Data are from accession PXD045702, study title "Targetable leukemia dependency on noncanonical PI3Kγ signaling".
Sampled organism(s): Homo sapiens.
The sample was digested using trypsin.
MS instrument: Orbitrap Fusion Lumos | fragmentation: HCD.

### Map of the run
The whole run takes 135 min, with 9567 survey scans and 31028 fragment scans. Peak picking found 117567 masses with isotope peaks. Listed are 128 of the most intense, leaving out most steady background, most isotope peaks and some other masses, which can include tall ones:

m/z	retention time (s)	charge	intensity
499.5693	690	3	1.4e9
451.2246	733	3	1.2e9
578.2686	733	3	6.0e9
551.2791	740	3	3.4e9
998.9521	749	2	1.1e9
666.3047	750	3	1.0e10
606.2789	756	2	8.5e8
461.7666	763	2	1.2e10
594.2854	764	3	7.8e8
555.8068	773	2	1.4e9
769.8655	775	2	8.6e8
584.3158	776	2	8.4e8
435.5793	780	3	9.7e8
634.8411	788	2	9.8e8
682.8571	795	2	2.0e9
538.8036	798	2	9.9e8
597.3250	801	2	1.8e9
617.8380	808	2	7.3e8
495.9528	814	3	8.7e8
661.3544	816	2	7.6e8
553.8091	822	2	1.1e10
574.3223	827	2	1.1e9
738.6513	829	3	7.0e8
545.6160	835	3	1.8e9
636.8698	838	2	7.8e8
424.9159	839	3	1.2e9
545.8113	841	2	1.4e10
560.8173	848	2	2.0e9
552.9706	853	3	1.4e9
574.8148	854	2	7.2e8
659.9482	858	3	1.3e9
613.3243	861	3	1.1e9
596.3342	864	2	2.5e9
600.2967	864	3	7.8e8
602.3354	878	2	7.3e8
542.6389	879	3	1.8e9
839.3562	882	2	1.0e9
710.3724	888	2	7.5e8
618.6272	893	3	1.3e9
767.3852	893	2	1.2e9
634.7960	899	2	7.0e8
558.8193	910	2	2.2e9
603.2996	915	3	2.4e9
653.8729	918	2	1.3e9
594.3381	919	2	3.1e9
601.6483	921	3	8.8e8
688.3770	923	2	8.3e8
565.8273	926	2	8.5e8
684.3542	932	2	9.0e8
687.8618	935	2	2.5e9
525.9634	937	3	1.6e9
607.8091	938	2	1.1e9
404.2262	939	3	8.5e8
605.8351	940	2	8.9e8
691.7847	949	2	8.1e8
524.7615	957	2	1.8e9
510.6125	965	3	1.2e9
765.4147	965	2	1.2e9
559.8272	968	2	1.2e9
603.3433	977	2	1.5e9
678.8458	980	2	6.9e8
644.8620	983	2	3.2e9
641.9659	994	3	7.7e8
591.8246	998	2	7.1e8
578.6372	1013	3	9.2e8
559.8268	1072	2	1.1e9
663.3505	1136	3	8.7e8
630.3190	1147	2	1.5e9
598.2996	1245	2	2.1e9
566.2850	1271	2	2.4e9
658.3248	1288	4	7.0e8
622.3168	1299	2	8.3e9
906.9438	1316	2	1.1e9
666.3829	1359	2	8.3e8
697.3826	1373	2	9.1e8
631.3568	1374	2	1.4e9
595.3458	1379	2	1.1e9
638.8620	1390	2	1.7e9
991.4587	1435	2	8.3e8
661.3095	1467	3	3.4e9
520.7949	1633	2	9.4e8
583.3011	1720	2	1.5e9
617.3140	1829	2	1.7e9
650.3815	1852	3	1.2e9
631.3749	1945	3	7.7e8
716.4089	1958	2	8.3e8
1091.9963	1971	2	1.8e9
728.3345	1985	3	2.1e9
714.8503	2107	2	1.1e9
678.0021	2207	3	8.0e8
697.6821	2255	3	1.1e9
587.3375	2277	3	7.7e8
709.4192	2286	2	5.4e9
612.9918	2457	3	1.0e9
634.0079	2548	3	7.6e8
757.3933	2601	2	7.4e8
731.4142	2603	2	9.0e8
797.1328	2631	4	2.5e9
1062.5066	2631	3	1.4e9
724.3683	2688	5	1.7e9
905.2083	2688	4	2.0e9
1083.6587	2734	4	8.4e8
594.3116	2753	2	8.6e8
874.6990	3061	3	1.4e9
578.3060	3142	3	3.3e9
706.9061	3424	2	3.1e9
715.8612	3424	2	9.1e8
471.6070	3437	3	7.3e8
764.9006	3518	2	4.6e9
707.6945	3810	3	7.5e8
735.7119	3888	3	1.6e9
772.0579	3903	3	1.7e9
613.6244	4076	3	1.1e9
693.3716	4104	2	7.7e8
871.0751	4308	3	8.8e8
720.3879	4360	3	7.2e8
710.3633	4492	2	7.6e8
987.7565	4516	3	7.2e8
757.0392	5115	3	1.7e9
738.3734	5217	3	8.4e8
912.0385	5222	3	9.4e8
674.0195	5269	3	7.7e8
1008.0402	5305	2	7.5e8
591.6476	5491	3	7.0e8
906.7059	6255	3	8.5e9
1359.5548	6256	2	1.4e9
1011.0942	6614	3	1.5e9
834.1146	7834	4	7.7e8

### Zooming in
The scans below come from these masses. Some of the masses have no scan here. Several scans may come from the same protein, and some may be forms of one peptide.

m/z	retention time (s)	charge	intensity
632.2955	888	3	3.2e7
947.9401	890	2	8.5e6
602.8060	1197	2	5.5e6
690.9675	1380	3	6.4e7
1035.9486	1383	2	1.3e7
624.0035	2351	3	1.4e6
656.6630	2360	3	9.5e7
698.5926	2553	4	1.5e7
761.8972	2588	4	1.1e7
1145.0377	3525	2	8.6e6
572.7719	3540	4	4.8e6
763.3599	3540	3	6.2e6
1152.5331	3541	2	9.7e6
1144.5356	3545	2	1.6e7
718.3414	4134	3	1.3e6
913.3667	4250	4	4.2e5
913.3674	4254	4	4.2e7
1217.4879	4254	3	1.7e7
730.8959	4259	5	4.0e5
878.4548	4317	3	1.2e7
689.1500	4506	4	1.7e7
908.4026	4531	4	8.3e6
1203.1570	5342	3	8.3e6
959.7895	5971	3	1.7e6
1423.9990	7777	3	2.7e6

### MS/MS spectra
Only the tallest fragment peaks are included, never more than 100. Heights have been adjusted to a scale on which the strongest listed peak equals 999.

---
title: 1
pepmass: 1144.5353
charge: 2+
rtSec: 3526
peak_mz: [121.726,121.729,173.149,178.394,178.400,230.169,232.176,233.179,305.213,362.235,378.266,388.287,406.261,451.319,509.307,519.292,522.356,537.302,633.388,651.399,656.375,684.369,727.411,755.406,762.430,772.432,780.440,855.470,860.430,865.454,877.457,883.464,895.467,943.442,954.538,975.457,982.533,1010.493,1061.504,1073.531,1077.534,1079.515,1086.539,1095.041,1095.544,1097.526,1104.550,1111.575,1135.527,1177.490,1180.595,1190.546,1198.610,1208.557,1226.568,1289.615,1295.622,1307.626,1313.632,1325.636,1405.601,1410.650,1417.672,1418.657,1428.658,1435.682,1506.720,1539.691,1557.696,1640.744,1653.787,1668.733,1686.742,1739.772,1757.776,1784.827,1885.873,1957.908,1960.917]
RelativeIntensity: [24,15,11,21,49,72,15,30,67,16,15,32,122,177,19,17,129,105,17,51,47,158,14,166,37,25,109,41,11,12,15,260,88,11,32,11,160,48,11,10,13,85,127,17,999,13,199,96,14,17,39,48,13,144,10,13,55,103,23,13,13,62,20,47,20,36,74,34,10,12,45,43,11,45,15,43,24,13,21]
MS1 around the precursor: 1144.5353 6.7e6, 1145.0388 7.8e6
Peak identities:
- y1 +K(+304.21), 451.319
- y2 +A, 522.356
- y3 +E, 651.399
- y4 +E, 780.440
- y5 +D, 895.467
- y6 +D, 1010.493
- y7 +S(+79.97), 1177.490
- y9 +VE, 1405.601
- b1 +(+304.21)-T, 406.261
- b2 +M, 537.302
- b3 +F, 684.369
- b4 +A, 755.406
- b5 +Q, 883.464
- b6 +V, 982.533
- b7 +E, 1111.575
- y3-H2O, 633.388
- y4-H2O, 762.430
- y5-H2O, 877.457
- y7-H3PO4, 1079.515
- y8-H3PO4, 1208.557
- y9-H3PO4, 1307.626
- y10-H3PO4, 1435.682
- y11-H3PO4, 1506.720
- y12-H3PO4, 1653.787
- y13-H3PO4, 1784.827
- b2-H2O, 519.292
- b5-H2O, 865.454
- b8-H3PO4, 1180.595
- b9-H3PO4, 1295.622
- b10-H3PO4, 1410.650
- b11-H3PO4, 1539.691
- b12-H3PO4, 1668.733
- b13-H3PO4, 1739.772
- a1, 378.266
- a2, 509.307
- a3, 656.375
- a4, 727.411
- a5, 855.470
- a6, 954.538
- precursor-H3PO4++, 1095.544
- precursor-H2O++, 1135.527
- intact tag, 305.213
ID: (+304.21)-TMFAQVES(+79.97)DDEEAK(+304.21)
Est. probability: 0.99
Protein: WD repeat-containing protein 70 (WDR70, Q9NW82)

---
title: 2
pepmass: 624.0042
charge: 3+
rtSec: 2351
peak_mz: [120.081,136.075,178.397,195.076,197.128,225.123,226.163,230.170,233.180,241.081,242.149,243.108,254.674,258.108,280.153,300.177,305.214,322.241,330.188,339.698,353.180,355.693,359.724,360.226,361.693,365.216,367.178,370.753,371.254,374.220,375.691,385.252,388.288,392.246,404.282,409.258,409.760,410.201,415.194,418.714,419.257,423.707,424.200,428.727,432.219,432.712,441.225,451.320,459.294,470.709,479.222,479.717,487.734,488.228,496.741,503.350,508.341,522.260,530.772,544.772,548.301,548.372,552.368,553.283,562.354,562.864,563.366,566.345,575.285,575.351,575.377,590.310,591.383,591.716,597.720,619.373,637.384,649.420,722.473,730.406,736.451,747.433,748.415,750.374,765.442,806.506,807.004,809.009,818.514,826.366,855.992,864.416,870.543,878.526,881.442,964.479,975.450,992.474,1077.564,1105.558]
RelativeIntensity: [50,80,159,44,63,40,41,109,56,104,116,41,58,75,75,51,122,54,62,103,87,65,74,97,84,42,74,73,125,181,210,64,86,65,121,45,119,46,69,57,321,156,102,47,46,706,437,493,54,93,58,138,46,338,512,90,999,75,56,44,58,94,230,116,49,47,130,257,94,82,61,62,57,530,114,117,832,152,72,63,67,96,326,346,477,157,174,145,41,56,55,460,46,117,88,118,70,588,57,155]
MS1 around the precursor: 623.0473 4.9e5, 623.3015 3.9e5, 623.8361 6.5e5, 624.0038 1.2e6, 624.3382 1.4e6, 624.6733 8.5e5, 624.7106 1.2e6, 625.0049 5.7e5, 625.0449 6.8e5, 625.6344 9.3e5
Peak identities:
- y1 +K(+304.21), 451.320
- y1++, 226.163
- y2 +G, 508.341
- y2++, 254.674
- y3 +E, 637.384
- y4 +Q, 765.442
- y5 +L, 878.526
- b1 +(+304.21)-N, 419.257
- b4 +FS(-18.01)D, 750.374
- b5 +N, 864.416
- b6 +Q, 992.474
- b7 +L, 1105.558
- y3-H2O, 619.373
- y4-H2O, 747.433
- y4-NH3, 748.415
- y4-H2O++, 374.220
- b6-NH3, 975.450
- a6, 964.479
- a7, 1077.564
- imm F, 120.081
- intact tag, 305.214
ID: (+304.21)-NFS(-18.01)DNQLQEGK(+304.21)
Est. probability: 0.85
Alternative assignments: another sequence or form, 0.15
Protein: Transgelin-2 (TAGLN2, P37802)

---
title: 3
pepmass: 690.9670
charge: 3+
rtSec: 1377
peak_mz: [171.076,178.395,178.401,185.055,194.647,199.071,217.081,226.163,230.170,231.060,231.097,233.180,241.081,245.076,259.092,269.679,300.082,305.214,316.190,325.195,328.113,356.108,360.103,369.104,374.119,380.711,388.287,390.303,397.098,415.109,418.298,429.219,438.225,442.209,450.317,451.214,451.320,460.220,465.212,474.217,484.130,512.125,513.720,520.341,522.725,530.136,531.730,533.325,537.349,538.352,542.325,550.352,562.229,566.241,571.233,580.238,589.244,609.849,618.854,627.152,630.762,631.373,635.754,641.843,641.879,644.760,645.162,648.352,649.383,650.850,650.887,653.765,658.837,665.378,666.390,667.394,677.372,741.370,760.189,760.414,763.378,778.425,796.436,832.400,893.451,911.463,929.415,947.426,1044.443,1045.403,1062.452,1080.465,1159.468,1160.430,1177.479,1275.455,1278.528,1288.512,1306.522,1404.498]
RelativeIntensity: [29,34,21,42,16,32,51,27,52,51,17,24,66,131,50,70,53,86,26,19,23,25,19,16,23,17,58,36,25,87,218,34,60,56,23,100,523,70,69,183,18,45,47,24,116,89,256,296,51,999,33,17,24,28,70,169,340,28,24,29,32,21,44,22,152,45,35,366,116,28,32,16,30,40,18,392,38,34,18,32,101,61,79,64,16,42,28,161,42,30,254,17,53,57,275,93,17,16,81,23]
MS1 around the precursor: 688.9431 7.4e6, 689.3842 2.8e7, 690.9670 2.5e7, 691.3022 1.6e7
Peak identities:
- y1 +K(+304.21), 451.320
- y1++, 226.163
- y2 +S, 538.352
- y2++, 269.679
- y3 +E, 667.394
- y4 +E, 796.436
- y5 +D, 911.463
- b1 +(+304.21)-L, 418.298
- b2 +D, 533.325
- b3 +D, 648.352
- b4 +D, 763.378
- b6 +S(+79.97)D, 1045.403
- b7 +D, 1160.430
- b8 +D, 1275.455
- b9 +E, 1404.498
- y2-H2O, 520.341
- y3-H2O, 649.383
- y3-H2O++, 325.195
- y4-H2O, 778.425
- y5-H2O, 893.451
- b5-H3PO4, 832.400
- b6-H3PO4, 947.426
- b7-H3PO4, 1062.452
- b8-H3PO4, 1177.479
- b9-H3PO4, 1306.522
- a1, 390.303
- ES-H2O internal, 199.071
- ES internal, 217.081
- DD internal, 231.060
- EE-CO internal, 231.097
- EE-H2O internal, 241.081
- DE internal, 245.076
- EE internal, 259.092
- DEE-H2O internal, 356.108
- DDE internal, 360.103
- DEE internal, 374.119
- intact tag, 305.214
ID: (+304.21)-LDDDS(+79.97)DDDEESK(+304.21)
Est. probability: 0.99
Protein: Splicing factor, suppressor of white-apricot homolog (SFSWAP, Q12872)

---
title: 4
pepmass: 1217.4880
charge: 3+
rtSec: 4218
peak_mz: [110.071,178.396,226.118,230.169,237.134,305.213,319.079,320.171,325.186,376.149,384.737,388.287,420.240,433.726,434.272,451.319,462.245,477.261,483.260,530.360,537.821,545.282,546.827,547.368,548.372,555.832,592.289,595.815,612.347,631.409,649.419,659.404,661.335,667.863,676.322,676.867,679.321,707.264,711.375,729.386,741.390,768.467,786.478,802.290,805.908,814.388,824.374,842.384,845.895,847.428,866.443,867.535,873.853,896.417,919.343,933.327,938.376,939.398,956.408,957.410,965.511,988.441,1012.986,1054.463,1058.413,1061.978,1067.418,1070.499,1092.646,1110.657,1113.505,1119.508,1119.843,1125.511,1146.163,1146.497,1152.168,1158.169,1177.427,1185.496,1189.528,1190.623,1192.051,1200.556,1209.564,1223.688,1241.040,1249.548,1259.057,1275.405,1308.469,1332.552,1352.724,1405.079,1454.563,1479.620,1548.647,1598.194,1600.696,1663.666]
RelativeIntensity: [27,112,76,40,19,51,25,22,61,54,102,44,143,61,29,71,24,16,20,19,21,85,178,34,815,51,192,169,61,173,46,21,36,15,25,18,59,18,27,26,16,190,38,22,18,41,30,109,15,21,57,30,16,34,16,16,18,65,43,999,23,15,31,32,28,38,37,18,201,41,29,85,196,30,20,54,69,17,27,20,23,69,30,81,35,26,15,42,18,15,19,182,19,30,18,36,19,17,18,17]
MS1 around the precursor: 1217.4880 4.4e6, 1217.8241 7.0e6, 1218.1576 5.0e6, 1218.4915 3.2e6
Peak identities:
- y1 +K(+304.21), 451.319
- y2 +P, 548.372
- y3 +T(+79.97), 729.386
- y4 +H, 866.443
- y4++, 433.726
- y5 +V, 965.511
- y5++, 483.260
- y7 +PQ, 1190.623
- y7++, 595.815
- y8++ +M, 661.335
- b1 +(+304.21)-D, 420.240
- b2 +G, 477.261
- b3 +D, 592.289
- b4 +S, 679.321
- b5 +Y, 842.384
- b6 +D, 957.410
- b7 +P, 1054.463
- b9 +YD, 1332.552
- b10 +F, 1479.620
- y2-H2O, 530.360
- y3-H3PO4, 631.409
- y3-H2O, 711.375
- y4-H3PO4, 768.467
- y4-H3PO4++, 384.737
- y5-H3PO4, 867.535
- y5-H3PO4++, 434.272
- y7-H3PO4, 1092.646
- y7-H3PO4++, 546.827
- y8-H3PO4, 1223.688
- y8-H3PO4++, 612.347
- y9-H3PO4, 1352.724
- y9-H3PO4++, 676.867
- y10-H3PO4++, 741.390
- y11-H3PO4++, 805.908
- y11-H2O++, 845.895
- y12-H3PO4++, 896.417
- b5-H2O, 824.374
- b6-H2O, 939.398
- b11-H3PO4, 1548.647
- b12-H3PO4, 1663.666
- a5, 814.388
- PQ internal, 226.118
- VH internal, 237.134
- HT(+79.97) internal, 319.079
- PQV internal, 325.186
- YDP internal, 376.149
- PQVH internal, 462.245
- imm H, 110.071
- intact tag, 305.213
ID: (+304.21)-DGDSYDPYDFS(+79.97)DT(+79.97)EEEMPQVHT(+79.97)PK(+304.21)
Est. probability: 0.98
Protein: DNA replication licensing factor MCM3 (MCM3, P25205)

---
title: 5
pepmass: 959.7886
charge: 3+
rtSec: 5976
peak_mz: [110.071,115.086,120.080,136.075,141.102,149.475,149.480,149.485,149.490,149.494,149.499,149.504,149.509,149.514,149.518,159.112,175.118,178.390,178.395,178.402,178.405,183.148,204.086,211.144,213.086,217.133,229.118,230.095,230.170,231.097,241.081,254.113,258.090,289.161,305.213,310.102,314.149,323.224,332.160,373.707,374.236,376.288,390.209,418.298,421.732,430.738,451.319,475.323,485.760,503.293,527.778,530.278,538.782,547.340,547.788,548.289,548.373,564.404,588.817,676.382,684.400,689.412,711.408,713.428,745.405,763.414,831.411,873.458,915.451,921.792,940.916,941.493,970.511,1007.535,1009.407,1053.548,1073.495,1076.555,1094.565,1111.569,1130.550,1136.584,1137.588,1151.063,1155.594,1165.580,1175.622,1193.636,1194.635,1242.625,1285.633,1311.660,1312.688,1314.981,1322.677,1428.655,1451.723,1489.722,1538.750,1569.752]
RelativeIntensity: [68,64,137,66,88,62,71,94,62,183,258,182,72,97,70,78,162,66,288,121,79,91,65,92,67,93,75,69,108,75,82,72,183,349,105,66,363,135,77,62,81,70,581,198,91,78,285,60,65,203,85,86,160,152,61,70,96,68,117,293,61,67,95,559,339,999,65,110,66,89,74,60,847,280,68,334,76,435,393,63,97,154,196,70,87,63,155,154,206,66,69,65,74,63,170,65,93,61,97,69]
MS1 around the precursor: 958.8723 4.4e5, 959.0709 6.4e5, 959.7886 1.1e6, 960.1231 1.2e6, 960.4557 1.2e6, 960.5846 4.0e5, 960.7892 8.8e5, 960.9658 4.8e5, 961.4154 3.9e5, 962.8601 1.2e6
Peak identities:
- y1 +R, 175.118
- y3 +GG, 289.161
- y4 +T, 390.209
- y5 +L, 503.293
- y7 +PL, 713.428
- y8 +C(+57.02), 873.458
- y9 +P, 970.511
- y9++, 485.760
- b1 +(+304.21)-I, 418.298
- b2 +E, 547.340
- b3 +E, 676.382
- b4 +S, 763.414
- b6 +PF, 1007.535
- b7 +S, 1094.565
- b8 +V, 1193.636
- b9 +E, 1322.677
- b10 +E, 1451.723
- b11 +S, 1538.750
- y10-H3PO4, 1053.548
- b4-H2O, 745.405
- b7-H2O, 1076.555
- b8-H2O, 1175.622
- PL-CO internal, 183.148
- PL internal, 211.144
- VE internal, 229.118
- PC(+57.02)-CO internal, 230.095
- PC(+57.02) internal, 258.090
- SPF-H2O internal, 314.149
- SPF internal, 332.160
- imm F, 120.080
- intact tag, 305.213
- b8 iso1, 1194.635
ID: (+304.21)-IEESPFSVEESSTT(+79.97)PC(+57.02)PLLTGGR
Est. probability: 0.90
Protein: Splicing factor, suppressor of white-apricot homolog (SFSWAP, Q12872)

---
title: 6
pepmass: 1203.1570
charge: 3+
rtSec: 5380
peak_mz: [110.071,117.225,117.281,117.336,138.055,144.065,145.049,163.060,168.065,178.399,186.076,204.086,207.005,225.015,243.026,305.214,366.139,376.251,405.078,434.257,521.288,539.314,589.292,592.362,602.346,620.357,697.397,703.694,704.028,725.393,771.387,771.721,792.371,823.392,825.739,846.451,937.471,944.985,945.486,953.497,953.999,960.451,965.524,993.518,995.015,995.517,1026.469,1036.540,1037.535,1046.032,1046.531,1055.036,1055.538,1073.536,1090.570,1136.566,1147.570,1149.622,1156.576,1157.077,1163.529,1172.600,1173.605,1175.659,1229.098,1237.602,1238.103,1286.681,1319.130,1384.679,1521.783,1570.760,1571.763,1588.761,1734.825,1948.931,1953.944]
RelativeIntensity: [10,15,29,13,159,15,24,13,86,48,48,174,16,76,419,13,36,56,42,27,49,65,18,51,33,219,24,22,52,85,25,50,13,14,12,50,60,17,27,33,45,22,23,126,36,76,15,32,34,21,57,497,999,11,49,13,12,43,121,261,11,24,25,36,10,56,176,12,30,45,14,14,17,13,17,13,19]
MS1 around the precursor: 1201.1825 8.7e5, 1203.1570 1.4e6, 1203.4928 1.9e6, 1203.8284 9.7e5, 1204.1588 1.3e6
Peak identities: nothing assigned
ID: unknown

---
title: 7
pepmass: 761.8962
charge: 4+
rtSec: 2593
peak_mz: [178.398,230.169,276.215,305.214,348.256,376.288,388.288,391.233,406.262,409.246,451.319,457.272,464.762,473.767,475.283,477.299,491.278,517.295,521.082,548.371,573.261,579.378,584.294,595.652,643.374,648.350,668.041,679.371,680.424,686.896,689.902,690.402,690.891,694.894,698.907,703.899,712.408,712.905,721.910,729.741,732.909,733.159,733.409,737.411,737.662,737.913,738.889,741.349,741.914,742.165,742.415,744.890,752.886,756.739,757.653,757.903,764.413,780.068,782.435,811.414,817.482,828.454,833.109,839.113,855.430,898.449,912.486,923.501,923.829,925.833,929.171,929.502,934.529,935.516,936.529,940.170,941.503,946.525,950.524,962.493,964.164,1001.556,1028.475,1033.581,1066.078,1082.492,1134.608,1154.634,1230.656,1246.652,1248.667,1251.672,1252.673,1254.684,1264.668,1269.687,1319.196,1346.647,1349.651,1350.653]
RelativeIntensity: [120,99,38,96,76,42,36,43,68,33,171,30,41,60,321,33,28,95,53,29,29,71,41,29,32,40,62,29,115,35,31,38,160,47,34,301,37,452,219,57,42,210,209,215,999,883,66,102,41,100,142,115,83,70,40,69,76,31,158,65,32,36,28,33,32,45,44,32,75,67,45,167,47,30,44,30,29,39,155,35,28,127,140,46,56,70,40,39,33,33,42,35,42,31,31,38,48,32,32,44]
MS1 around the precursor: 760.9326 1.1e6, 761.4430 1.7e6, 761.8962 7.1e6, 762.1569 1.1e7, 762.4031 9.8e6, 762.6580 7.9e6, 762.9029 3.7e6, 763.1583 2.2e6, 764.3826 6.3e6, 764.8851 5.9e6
Peak identities: nothing assigned
ID: not identified

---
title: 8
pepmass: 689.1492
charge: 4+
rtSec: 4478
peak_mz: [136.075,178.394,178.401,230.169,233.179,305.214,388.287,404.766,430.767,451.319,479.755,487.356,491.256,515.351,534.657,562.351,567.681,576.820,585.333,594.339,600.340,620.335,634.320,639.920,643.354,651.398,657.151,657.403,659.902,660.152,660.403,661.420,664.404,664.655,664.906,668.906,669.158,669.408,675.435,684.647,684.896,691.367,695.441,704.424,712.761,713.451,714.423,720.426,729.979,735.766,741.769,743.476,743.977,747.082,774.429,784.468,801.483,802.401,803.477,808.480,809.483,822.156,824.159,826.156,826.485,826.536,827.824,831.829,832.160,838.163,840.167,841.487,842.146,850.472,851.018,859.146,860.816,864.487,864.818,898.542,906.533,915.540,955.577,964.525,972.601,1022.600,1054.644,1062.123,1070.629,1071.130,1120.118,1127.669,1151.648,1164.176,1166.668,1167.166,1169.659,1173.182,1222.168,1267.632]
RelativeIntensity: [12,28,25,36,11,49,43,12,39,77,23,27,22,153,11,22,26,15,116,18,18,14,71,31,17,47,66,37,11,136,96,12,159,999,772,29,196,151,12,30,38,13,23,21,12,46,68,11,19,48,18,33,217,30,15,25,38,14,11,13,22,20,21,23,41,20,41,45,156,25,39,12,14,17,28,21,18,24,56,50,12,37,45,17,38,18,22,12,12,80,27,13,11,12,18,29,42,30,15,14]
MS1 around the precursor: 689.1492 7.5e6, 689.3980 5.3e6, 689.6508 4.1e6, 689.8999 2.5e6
Peak identities:
- y1 +K(+304.21), 451.319
- y4 +PSS(+79.97), 802.401
- y5++ +R, 479.755
- y8 +PPD, 1267.632
- y8++, 634.320
- y9++ +K(+304.21), 850.472
- y10+++ +V, 600.340
- y11++ +E, 964.525
- y11+++, 643.354
- y14++ +PTL, 1120.118
- y14+++, 747.082
- b2 +(+304.21)-PL, 515.351
- b4 +PT, 713.451
- b5 +L, 826.536
- b6 +E, 955.577
- b7 +V, 1054.644
- b8++ +K(+304.21), 743.977
- b11++ +PPD, 898.542
- b12+++ +R, 651.398
- b14+++ +PS, 712.761
- y4-H3PO4, 704.424
- y5-H3PO4++, 430.767
- y8-H3PO4, 1169.659
- y8-H3PO4++, 585.333
- y9-H3PO4++, 801.483
- y10-H3PO4++, 851.018
- y11-H3PO4++, 915.540
- y13-H3PO4++, 1022.600
- y14-H3PO4++, 1071.130
- y15-H3PO4++, 1127.669
- b4-H2O, 695.441
- a2, 487.356
- precursor-H3PO4++++, 664.655
- precursor-H2O++++, 684.647
- precursor-NH3++++, 684.896
- EVK(+304.21) internal, 661.420
- PTLEVK(+304.21) internal, 972.601
- intact tag, 305.214
- precursor-H3PO4++++ iso1, 664.906
ID: (+304.21)-PLPTLEVK(+304.21)PPDRPSS(+79.97)K(+304.21)
Est. probability: 0.65
Alternative assignments: (+304.21)-PLPTLEVK(+304.21)PPDRPS(+79.97)SK(+304.21), 0.35
The doubt is over which residue is modified.
Protein: Splicing factor, suppressor of white-apricot homolog (SFSWAP, Q12872)

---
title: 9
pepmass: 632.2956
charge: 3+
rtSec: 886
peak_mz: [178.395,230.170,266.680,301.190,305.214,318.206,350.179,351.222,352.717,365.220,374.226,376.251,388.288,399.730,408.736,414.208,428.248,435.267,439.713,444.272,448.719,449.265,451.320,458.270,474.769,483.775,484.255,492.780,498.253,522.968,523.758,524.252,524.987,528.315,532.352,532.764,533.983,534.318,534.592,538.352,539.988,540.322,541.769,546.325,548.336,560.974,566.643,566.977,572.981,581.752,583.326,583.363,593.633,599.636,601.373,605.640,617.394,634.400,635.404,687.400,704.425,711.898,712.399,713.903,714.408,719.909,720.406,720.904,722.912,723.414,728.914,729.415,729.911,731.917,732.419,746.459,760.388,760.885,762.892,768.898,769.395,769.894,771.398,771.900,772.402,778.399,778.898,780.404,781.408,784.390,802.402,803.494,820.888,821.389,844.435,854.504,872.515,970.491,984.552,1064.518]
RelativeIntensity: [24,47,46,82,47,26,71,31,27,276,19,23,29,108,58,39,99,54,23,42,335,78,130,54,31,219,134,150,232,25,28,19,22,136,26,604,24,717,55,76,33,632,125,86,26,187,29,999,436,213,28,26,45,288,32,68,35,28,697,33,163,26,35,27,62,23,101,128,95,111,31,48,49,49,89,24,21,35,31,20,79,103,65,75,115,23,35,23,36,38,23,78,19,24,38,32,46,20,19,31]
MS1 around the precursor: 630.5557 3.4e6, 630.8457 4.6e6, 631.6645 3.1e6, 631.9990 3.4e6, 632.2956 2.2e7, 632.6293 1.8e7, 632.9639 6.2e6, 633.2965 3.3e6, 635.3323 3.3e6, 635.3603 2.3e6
Peak identities:
- y1 +K(+304.21), 451.320
- y2 +S, 538.352
- y3 +P, 635.404
- y3++, 318.206
- y4 +S(+79.97), 802.402
- b1 +(+304.21)-A, 376.251
- b2 +R, 532.352
- b2++, 266.680
- b3++ +S(+79.97), 350.179
- b4++ +Q, 414.208
- y3-H2O, 617.394
- y4-H3PO4, 704.425
- y4-H2O, 784.390
- y4-H3PO4++, 352.717
- y5-H3PO4, 803.494
- y6-H3PO4, 970.491
- b3-H3PO4, 601.373
- b3-H3PO4++, 301.190
- b4-H3PO4++, 365.220
- b5-H3PO4++, 448.719
- b6-H3PO4++, 498.253
- b7-H3PO4++, 581.752
- precursor-H3PO4+++, 599.636
- intact tag, 305.214
ID: (+304.21)-ARS(+79.97)QS(+79.97)VS(+79.97)PSK(+304.21)
Est. probability: 0.99
Protein: Splicing factor, suppressor of white-apricot homolog (SFSWAP, Q12872)

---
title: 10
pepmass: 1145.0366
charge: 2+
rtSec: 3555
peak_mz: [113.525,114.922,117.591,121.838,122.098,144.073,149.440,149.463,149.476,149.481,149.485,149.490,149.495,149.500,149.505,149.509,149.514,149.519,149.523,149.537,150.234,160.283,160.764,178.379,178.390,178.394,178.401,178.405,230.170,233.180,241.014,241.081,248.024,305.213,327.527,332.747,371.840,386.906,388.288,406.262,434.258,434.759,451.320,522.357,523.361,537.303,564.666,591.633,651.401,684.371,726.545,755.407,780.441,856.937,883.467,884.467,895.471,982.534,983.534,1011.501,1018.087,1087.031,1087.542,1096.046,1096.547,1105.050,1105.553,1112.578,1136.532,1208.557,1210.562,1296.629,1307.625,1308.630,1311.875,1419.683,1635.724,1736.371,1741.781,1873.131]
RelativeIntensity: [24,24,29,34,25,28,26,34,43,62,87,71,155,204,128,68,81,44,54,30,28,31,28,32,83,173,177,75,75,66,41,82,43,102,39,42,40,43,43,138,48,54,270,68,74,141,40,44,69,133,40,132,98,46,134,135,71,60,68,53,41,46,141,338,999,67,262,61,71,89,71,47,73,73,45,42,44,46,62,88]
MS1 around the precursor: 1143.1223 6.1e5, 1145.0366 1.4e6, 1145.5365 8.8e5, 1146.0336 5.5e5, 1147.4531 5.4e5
Peak identities:
- y1 +K(+304.21), 451.320
- y2 +A, 522.357
- y3 +E, 651.401
- y4 +E, 780.441
- y5 +D, 895.471
- b1 +(+304.21)-T, 406.262
- b2 +M, 537.303
- b3 +F, 684.371
- b4 +A, 755.407
- b5 +Q, 883.467
- b6 +V, 982.534
- y8-H3PO4, 1208.557
- y9-H3PO4, 1307.625
- intact tag, 305.213
- y2 iso1, 523.361
- b5 iso1, 884.467
- b6 iso1, 983.534
- y9-H3PO4 iso1, 1308.630
ID: (+304.21)-TMFAQVES(+79.97)DDEEAK(+304.21) as its M+1 isotope
Est. probability: 0.99
Protein: WD repeat-containing protein 70 (WDR70, Q9NW82)

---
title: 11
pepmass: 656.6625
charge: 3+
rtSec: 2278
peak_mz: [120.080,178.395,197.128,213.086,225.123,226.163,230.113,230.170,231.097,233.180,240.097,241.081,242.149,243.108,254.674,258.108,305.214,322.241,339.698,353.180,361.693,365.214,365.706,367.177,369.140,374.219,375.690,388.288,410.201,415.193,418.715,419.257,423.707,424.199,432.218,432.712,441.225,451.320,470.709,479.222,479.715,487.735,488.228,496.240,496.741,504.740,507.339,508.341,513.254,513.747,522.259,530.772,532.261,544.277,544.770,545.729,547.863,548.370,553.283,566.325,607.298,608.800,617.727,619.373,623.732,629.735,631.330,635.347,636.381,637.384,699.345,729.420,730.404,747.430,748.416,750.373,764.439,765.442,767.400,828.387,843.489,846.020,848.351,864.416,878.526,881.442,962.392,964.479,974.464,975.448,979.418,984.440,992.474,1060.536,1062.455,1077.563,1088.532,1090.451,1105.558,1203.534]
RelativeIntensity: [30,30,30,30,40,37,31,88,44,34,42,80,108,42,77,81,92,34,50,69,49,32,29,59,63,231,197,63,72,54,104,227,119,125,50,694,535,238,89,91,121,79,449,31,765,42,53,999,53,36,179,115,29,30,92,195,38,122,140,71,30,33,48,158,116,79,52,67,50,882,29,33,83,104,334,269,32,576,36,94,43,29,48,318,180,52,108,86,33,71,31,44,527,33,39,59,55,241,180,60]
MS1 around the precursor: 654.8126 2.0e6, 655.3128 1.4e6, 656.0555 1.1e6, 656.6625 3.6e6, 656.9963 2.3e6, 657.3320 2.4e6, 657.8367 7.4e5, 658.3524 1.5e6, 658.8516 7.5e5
Compared with scan 2, the neutral mass is about 97.97 Da heavier. The peaks in common include scan 2's b1, y1, y1++, y2, y2++, y3, y4 and y5. Shifted by that mass: scan 2's b4 to 848.351, b5 to 962.392, b6 to 1090.451, b7 to 1203.534.
Peak identities:
- y1 +K(+304.21), 451.320
- y1++, 226.163
- y2 +G, 508.341
- y2++, 254.674
- y3 +E, 637.384
- y4 +Q, 765.442
- y5 +L, 878.526
- b1 +(+304.21)-N, 419.257
- b2 +F, 566.325
- b4 +S(+79.97)D, 848.351
- b5 +N, 962.392
- b6 +Q, 1090.451
- b7 +L, 1203.534
- y3-H2O, 619.373
- y4-H2O, 747.430
- y4-NH3, 748.416
- y4-H2O++, 374.219
- b3-H3PO4, 635.347
- b4-H3PO4, 750.373
- b5-H3PO4, 864.416
- b6-H3PO4, 992.474
- b7-H3PO4, 1105.558
- a6, 1062.455
- QE-CO internal, 230.113
- QE-H2O internal, 240.097
- QL internal, 242.149
- NQ internal, 243.108
- QE internal, 258.108
- imm F, 120.080
- intact tag, 305.214
ID: (+304.21)-NFS(+79.97)DNQLQEGK(+304.21)
Est. probability: 0.99
Protein: Transgelin-2 (TAGLN2, P37802)

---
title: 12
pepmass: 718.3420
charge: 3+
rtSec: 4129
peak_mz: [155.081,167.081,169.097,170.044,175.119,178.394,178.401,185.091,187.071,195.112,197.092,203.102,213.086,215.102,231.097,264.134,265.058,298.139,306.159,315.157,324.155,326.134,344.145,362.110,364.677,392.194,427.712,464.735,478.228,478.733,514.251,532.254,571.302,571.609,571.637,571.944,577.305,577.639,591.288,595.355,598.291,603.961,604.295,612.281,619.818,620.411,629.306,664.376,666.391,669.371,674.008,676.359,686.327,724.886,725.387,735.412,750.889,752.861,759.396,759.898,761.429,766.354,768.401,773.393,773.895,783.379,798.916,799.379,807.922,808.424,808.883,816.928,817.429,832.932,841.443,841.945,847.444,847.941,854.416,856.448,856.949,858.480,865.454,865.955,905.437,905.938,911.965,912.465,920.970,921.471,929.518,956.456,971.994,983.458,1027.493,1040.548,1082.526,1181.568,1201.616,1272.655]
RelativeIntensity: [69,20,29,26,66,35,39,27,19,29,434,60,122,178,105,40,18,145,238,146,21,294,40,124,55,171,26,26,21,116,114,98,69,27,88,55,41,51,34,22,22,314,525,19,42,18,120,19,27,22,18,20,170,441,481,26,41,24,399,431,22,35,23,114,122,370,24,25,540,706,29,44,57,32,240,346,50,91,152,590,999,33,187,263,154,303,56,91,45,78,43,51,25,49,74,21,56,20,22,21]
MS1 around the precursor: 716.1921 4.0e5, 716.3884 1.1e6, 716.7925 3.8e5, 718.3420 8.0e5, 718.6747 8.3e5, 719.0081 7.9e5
Peak identities:
- y1 +R, 175.119
- y2 +M, 306.159
- y4 +PE, 532.254
- y5 +P, 629.306
- y5++, 315.157
- y6 +G, 686.327
- y7 +P, 783.379
- y7++, 392.194
- y8 +A, 854.416
- y8++, 427.712
- y9 +E, 983.458
- y10 +V, 1082.526
- y11++ +R, 619.818
- y12++ +L, 676.359
- y13++ +P, 724.886
- y16++ +PPS(+79.97), 905.437
- y16+++, 603.961
- b2 +(+42.01)-AT, 215.102
- b3 +E, 344.145
- y5-NH3, 612.281
- y7-NH3, 766.354
- y14-H3PO4++, 759.396
- y14-H2O++, 799.379
- y15-H3PO4++, 807.922
- y16-H3PO4++, 856.448
- y17-H3PO4++, 920.970
- b2-H2O, 197.092
- b3-H2O, 326.134
- b11-H3PO4, 1201.616
- b12-H3PO4, 1272.655
- EAP internal, 298.139
- EPP internal, 324.155
- PPS(+79.97) internal, 362.110
- PGPPE internal, 478.228
- PLRVE internal, 595.355
- PLRVEA internal, 666.391
- y16+++ iso1, 604.295
- y13++ iso1, 725.387
- y14-H3PO4++ iso1, 759.898
- y15-H3PO4++ iso1, 808.424
- y16-H3PO4++ iso1, 856.949
- y16++ iso1, 905.938
- y17-H3PO4++ iso1, 921.471
ID: (+42.01)-ATEPPS(+79.97)PLRVEAPGPPEMR
Est. probability: 0.99
Protein: Inositol polyphosphate multikinase (IPMK, Q8NFU5)

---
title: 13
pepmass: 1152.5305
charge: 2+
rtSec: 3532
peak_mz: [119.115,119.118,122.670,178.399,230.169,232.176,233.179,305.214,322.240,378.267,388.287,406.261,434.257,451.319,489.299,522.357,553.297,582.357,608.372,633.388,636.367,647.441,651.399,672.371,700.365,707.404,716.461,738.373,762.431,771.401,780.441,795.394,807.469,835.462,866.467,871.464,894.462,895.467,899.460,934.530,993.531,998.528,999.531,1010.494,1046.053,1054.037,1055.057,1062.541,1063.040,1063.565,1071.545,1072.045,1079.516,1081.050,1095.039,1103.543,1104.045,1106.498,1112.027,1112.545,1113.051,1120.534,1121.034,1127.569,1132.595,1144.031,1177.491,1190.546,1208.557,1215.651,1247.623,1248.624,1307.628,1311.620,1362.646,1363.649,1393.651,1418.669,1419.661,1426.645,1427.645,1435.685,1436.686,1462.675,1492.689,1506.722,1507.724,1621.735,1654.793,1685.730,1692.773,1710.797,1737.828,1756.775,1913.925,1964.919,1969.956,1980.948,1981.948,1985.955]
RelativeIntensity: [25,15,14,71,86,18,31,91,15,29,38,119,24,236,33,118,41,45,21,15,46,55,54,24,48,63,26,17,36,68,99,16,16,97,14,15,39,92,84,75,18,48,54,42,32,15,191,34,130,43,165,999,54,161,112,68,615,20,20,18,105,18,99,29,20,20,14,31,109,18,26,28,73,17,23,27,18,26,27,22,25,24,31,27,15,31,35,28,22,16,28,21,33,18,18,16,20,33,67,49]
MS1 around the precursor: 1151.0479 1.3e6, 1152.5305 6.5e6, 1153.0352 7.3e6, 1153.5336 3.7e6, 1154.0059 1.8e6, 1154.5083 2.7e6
Against scan 1, this peptide measures about 15.99 Da heavier. The peaks in common include scan 1's b1, y1, y2, y3, y4, y5, y6 and y7. Shifted by that mass: scan 1's b2 to 553.297, b3 to 700.365, b4 to 771.401, b5 to 899.460, b6 to 998.528.
Peak identities:
- y1 +K(+304.21), 451.319
- y2 +A, 522.357
- y3 +E, 651.399
- y4 +E, 780.441
- y5 +D, 895.467
- y6 +D, 1010.494
- y7 +S(+79.97), 1177.491
- b1 +(+304.21)-T, 406.261
- b2 +M(+15.99), 553.297
- b3 +F, 700.365
- b4 +A, 771.401
- b5 +Q, 899.460
- b6 +V, 998.528
- b7 +E, 1127.569
- y3-H2O, 633.388
- y4-H2O, 762.431
- y7-H3PO4, 1079.516
- y8-H3PO4, 1208.557
- y9-H3PO4, 1307.628
- y10-H3PO4, 1435.685
- y11-H3PO4, 1506.722
- b2-CH4SO, 489.299
- b3-CH4SO, 636.367
- b4-CH4SO, 707.404
- b5-CH4SO, 835.462
- b6-CH4SO, 934.530
- b9-H3PO4, 1311.620
- b10-H3PO4, 1426.645
- a1, 378.267
- a3, 672.371
- a5, 871.464
- precursor-H3PO4++, 1103.543
- precursor-CH4SO++, 1120.534
- intact tag, 305.214
- b6 iso1, 999.531
- b10-H3PO4 iso1, 1427.645
- y10-H3PO4 iso1, 1436.686
- y11-H3PO4 iso1, 1507.724
ID: (+304.21)-TM(+15.99)FAQVES(+79.97)DDEEAK(+304.21)
Est. probability: 0.99
Protein: WD repeat-containing protein 70 (WDR70, Q9NW82)

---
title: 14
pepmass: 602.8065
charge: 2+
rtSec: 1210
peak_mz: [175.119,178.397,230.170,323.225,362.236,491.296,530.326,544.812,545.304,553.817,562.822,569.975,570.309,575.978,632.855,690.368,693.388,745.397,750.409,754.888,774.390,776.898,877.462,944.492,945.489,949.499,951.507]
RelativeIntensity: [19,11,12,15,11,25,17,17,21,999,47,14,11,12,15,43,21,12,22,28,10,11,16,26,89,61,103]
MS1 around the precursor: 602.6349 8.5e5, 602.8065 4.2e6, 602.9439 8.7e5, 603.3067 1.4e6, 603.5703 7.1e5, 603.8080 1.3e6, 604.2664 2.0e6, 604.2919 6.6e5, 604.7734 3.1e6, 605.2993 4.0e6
Peak identities:
- y1 +R, 175.119
- b1 +(+304.21)-G, 362.236
- b3 +PA, 530.326
- b4 +Y, 693.388
- b5 +G, 750.409
- y7-H3PO4, 745.397
- precursor-H3PO4++, 553.817
ID: (+304.21)-GPAYGLS(+79.97)R
Est. probability: 0.99
Protein: Transgelin-2 (TAGLN2, P37802)

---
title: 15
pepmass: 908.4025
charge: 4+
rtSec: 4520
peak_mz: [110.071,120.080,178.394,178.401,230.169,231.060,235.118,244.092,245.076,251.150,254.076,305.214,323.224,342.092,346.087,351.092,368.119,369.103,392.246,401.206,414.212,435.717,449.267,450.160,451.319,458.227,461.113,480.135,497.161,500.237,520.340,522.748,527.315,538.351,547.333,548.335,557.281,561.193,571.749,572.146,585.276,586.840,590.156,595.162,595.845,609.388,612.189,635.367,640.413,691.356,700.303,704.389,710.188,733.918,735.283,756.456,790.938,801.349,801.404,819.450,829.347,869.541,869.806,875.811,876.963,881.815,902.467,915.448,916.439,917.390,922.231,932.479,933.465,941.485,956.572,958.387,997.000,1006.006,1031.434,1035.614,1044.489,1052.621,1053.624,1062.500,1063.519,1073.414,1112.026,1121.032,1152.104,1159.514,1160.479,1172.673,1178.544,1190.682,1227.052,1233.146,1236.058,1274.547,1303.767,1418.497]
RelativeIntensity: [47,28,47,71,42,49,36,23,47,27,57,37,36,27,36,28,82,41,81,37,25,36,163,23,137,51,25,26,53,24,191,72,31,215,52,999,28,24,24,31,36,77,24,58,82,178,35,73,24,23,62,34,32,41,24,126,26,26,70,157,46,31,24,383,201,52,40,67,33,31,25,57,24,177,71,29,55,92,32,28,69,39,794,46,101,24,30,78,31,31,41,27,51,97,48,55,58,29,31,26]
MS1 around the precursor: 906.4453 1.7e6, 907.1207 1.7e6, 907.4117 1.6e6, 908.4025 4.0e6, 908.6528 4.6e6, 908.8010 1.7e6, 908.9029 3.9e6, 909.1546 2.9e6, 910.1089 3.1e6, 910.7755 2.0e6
Peak identities:
- y1 +K(+304.21), 451.319
- y2 +S, 538.351
- y3 +A, 609.388
- y4 +F, 756.456
- y5 +L, 869.541
- y6 +S, 956.572
- y7 +P, 1053.624
- y7++, 527.315
- y8 +H, 1190.682
- y8++, 595.845
- y9 +L, 1303.767
- y10++ +Y, 733.918
- y11++ +N, 790.938
- y12++ +G, 819.450
- y13++ +D, 876.963
- y14++ +E, 941.485
- y15++ +E, 1006.006
- y16++ +D, 1063.519
- y17++ +D, 1121.032
- y18++ +D, 1178.544
- y19++ +D, 1236.058
- b1 +(+304.21)-S, 392.246
- b2 +G, 449.267
- b3 +V, 548.335
- b4 +S, 635.367
- b6 +S(+79.97)D, 917.390
- b7 +N, 1031.434
- b8 +E, 1160.479
- y7-H2O, 1035.614
- y8-H2O, 1172.673
- y8-H2O++, 586.840
- y14-H2O++, 932.479
- y15-H2O++, 997.000
- y17-H2O++, 1112.026
- y19-H2O++, 1227.052
- b5-H3PO4, 704.389
- b7-H3PO4, 933.465
- b8-H3PO4, 1062.500
- a3, 520.340
- DD internal, 231.060
- HP internal, 235.118
- NE internal, 244.092
- ED internal, 245.076
- LH internal, 251.150
- DDD internal, 346.087
- YLH internal, 414.212
- DGNY internal, 450.160
- DDDD internal, 461.113
- imm H, 110.071
- imm F, 120.080
- intact tag, 305.214
ID: (+304.21)-SGVSS(+79.97)DNEDDDDEEDGNYLHPSLFASK(+304.21)
Est. probability: 0.95
Protein: Splicing factor, suppressor of white-apricot homolog (SFSWAP, Q12872)

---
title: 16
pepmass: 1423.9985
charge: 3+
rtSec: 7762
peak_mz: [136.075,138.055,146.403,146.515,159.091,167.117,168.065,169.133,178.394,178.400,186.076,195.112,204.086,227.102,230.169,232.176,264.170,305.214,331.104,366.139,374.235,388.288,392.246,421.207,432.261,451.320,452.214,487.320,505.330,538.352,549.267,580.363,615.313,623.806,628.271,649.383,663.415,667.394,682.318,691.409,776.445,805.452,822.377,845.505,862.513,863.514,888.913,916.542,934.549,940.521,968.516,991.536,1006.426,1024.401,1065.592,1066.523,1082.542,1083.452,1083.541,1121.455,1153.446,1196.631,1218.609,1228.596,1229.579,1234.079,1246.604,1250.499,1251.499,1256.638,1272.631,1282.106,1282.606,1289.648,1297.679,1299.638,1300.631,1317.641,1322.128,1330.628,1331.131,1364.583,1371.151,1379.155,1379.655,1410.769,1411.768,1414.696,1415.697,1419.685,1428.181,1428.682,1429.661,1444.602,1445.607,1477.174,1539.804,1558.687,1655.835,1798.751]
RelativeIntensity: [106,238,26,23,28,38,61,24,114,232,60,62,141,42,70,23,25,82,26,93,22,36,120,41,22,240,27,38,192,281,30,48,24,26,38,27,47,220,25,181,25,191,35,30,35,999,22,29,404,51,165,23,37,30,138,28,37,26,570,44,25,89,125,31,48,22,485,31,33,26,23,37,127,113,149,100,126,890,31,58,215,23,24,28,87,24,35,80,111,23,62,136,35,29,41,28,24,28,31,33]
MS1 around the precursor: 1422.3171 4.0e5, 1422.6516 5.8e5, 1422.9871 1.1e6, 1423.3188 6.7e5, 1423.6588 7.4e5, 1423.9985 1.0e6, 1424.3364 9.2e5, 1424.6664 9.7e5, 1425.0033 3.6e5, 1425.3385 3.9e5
Peak identities: nothing assigned
ID: unassigned

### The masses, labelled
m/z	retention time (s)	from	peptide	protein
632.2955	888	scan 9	(+304.21)-ARS(+79.97)QS(+79.97)VS(+79.97)PSK(+304.21)	SFSWAP
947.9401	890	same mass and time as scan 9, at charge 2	(+304.21)-ARS(+79.97)QS(+79.97)VS(+79.97)PSK(+304.21)	SFSWAP
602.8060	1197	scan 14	(+304.21)-GPAYGLS(+79.97)R	TAGLN2
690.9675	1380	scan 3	(+304.21)-LDDDS(+79.97)DDDEESK(+304.21)	SFSWAP
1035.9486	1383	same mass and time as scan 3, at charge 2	(+304.21)-LDDDS(+79.97)DDDEESK(+304.21)	SFSWAP
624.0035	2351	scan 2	(+304.21)-NFS(-18.01)DNQLQEGK(+304.21)	TAGLN2
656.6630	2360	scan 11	(+304.21)-NFS(+79.97)DNQLQEGK(+304.21)	TAGLN2
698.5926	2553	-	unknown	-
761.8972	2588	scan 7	unknown	-
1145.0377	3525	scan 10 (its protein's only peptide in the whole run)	(+304.21)-TMFAQVES(+79.97)DDEEAK(+304.21) as its M+1 isotope	WDR70 (rests on one peptide)
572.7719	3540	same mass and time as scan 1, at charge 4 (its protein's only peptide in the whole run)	(+304.21)-TMFAQVES(+79.97)DDEEAK(+304.21)	WDR70 (rests on one peptide)
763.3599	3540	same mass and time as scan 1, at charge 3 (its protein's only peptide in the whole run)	(+304.21)-TMFAQVES(+79.97)DDEEAK(+304.21)	WDR70 (rests on one peptide)
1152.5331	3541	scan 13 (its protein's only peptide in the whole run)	(+304.21)-TM(+15.99)FAQVES(+79.97)DDEEAK(+304.21)	WDR70 (rests on one peptide)
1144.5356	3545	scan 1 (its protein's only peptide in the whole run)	(+304.21)-TMFAQVES(+79.97)DDEEAK(+304.21)	WDR70 (rests on one peptide)
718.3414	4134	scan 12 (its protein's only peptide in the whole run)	(+42.01)-ATEPPS(+79.97)PLRVEAPGPPEMR	IPMK (rests on one peptide)
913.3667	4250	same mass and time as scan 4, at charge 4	(+304.21)-DGDSYDPYDFS(+79.97)DT(+79.97)EEEMPQVHT(+79.97)PK(+304.21)	MCM3
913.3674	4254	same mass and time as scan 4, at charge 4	(+304.21)-DGDSYDPYDFS(+79.97)DT(+79.97)EEEMPQVHT(+79.97)PK(+304.21)	MCM3
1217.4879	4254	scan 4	(+304.21)-DGDSYDPYDFS(+79.97)DT(+79.97)EEEMPQVHT(+79.97)PK(+304.21)	MCM3
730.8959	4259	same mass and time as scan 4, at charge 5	(+304.21)-DGDSYDPYDFS(+79.97)DT(+79.97)EEEMPQVHT(+79.97)PK(+304.21)	MCM3
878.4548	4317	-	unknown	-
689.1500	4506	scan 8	(+304.21)-PLPTLEVK(+304.21)PPDRPSS(+79.97)K(+304.21) (site uncertain)	SFSWAP
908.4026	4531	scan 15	(+304.21)-SGVSS(+79.97)DNEDDDDEEDGNYLHPSLFASK(+304.21)	SFSWAP
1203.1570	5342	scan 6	unknown	-
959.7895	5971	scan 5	(+304.21)-IEESPFSVEESSTT(+79.97)PC(+57.02)PLLTGGR	SFSWAP
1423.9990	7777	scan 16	unknown	-

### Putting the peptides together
- Scans 2, 11 and 14: 2 peptides of Transgelin-2 (TAGLN2, P37802). These scans cover residues 5-12 and 161-171 of its 199 residues.
- Scans 3, 5, 8, 9 and 15: 5 peptides of Splicing factor, suppressor of white-apricot homolog (SFSWAP, Q12872). These scans cover residues 279-305, 600-611, 706-744 and 864-873 of its 951 residues.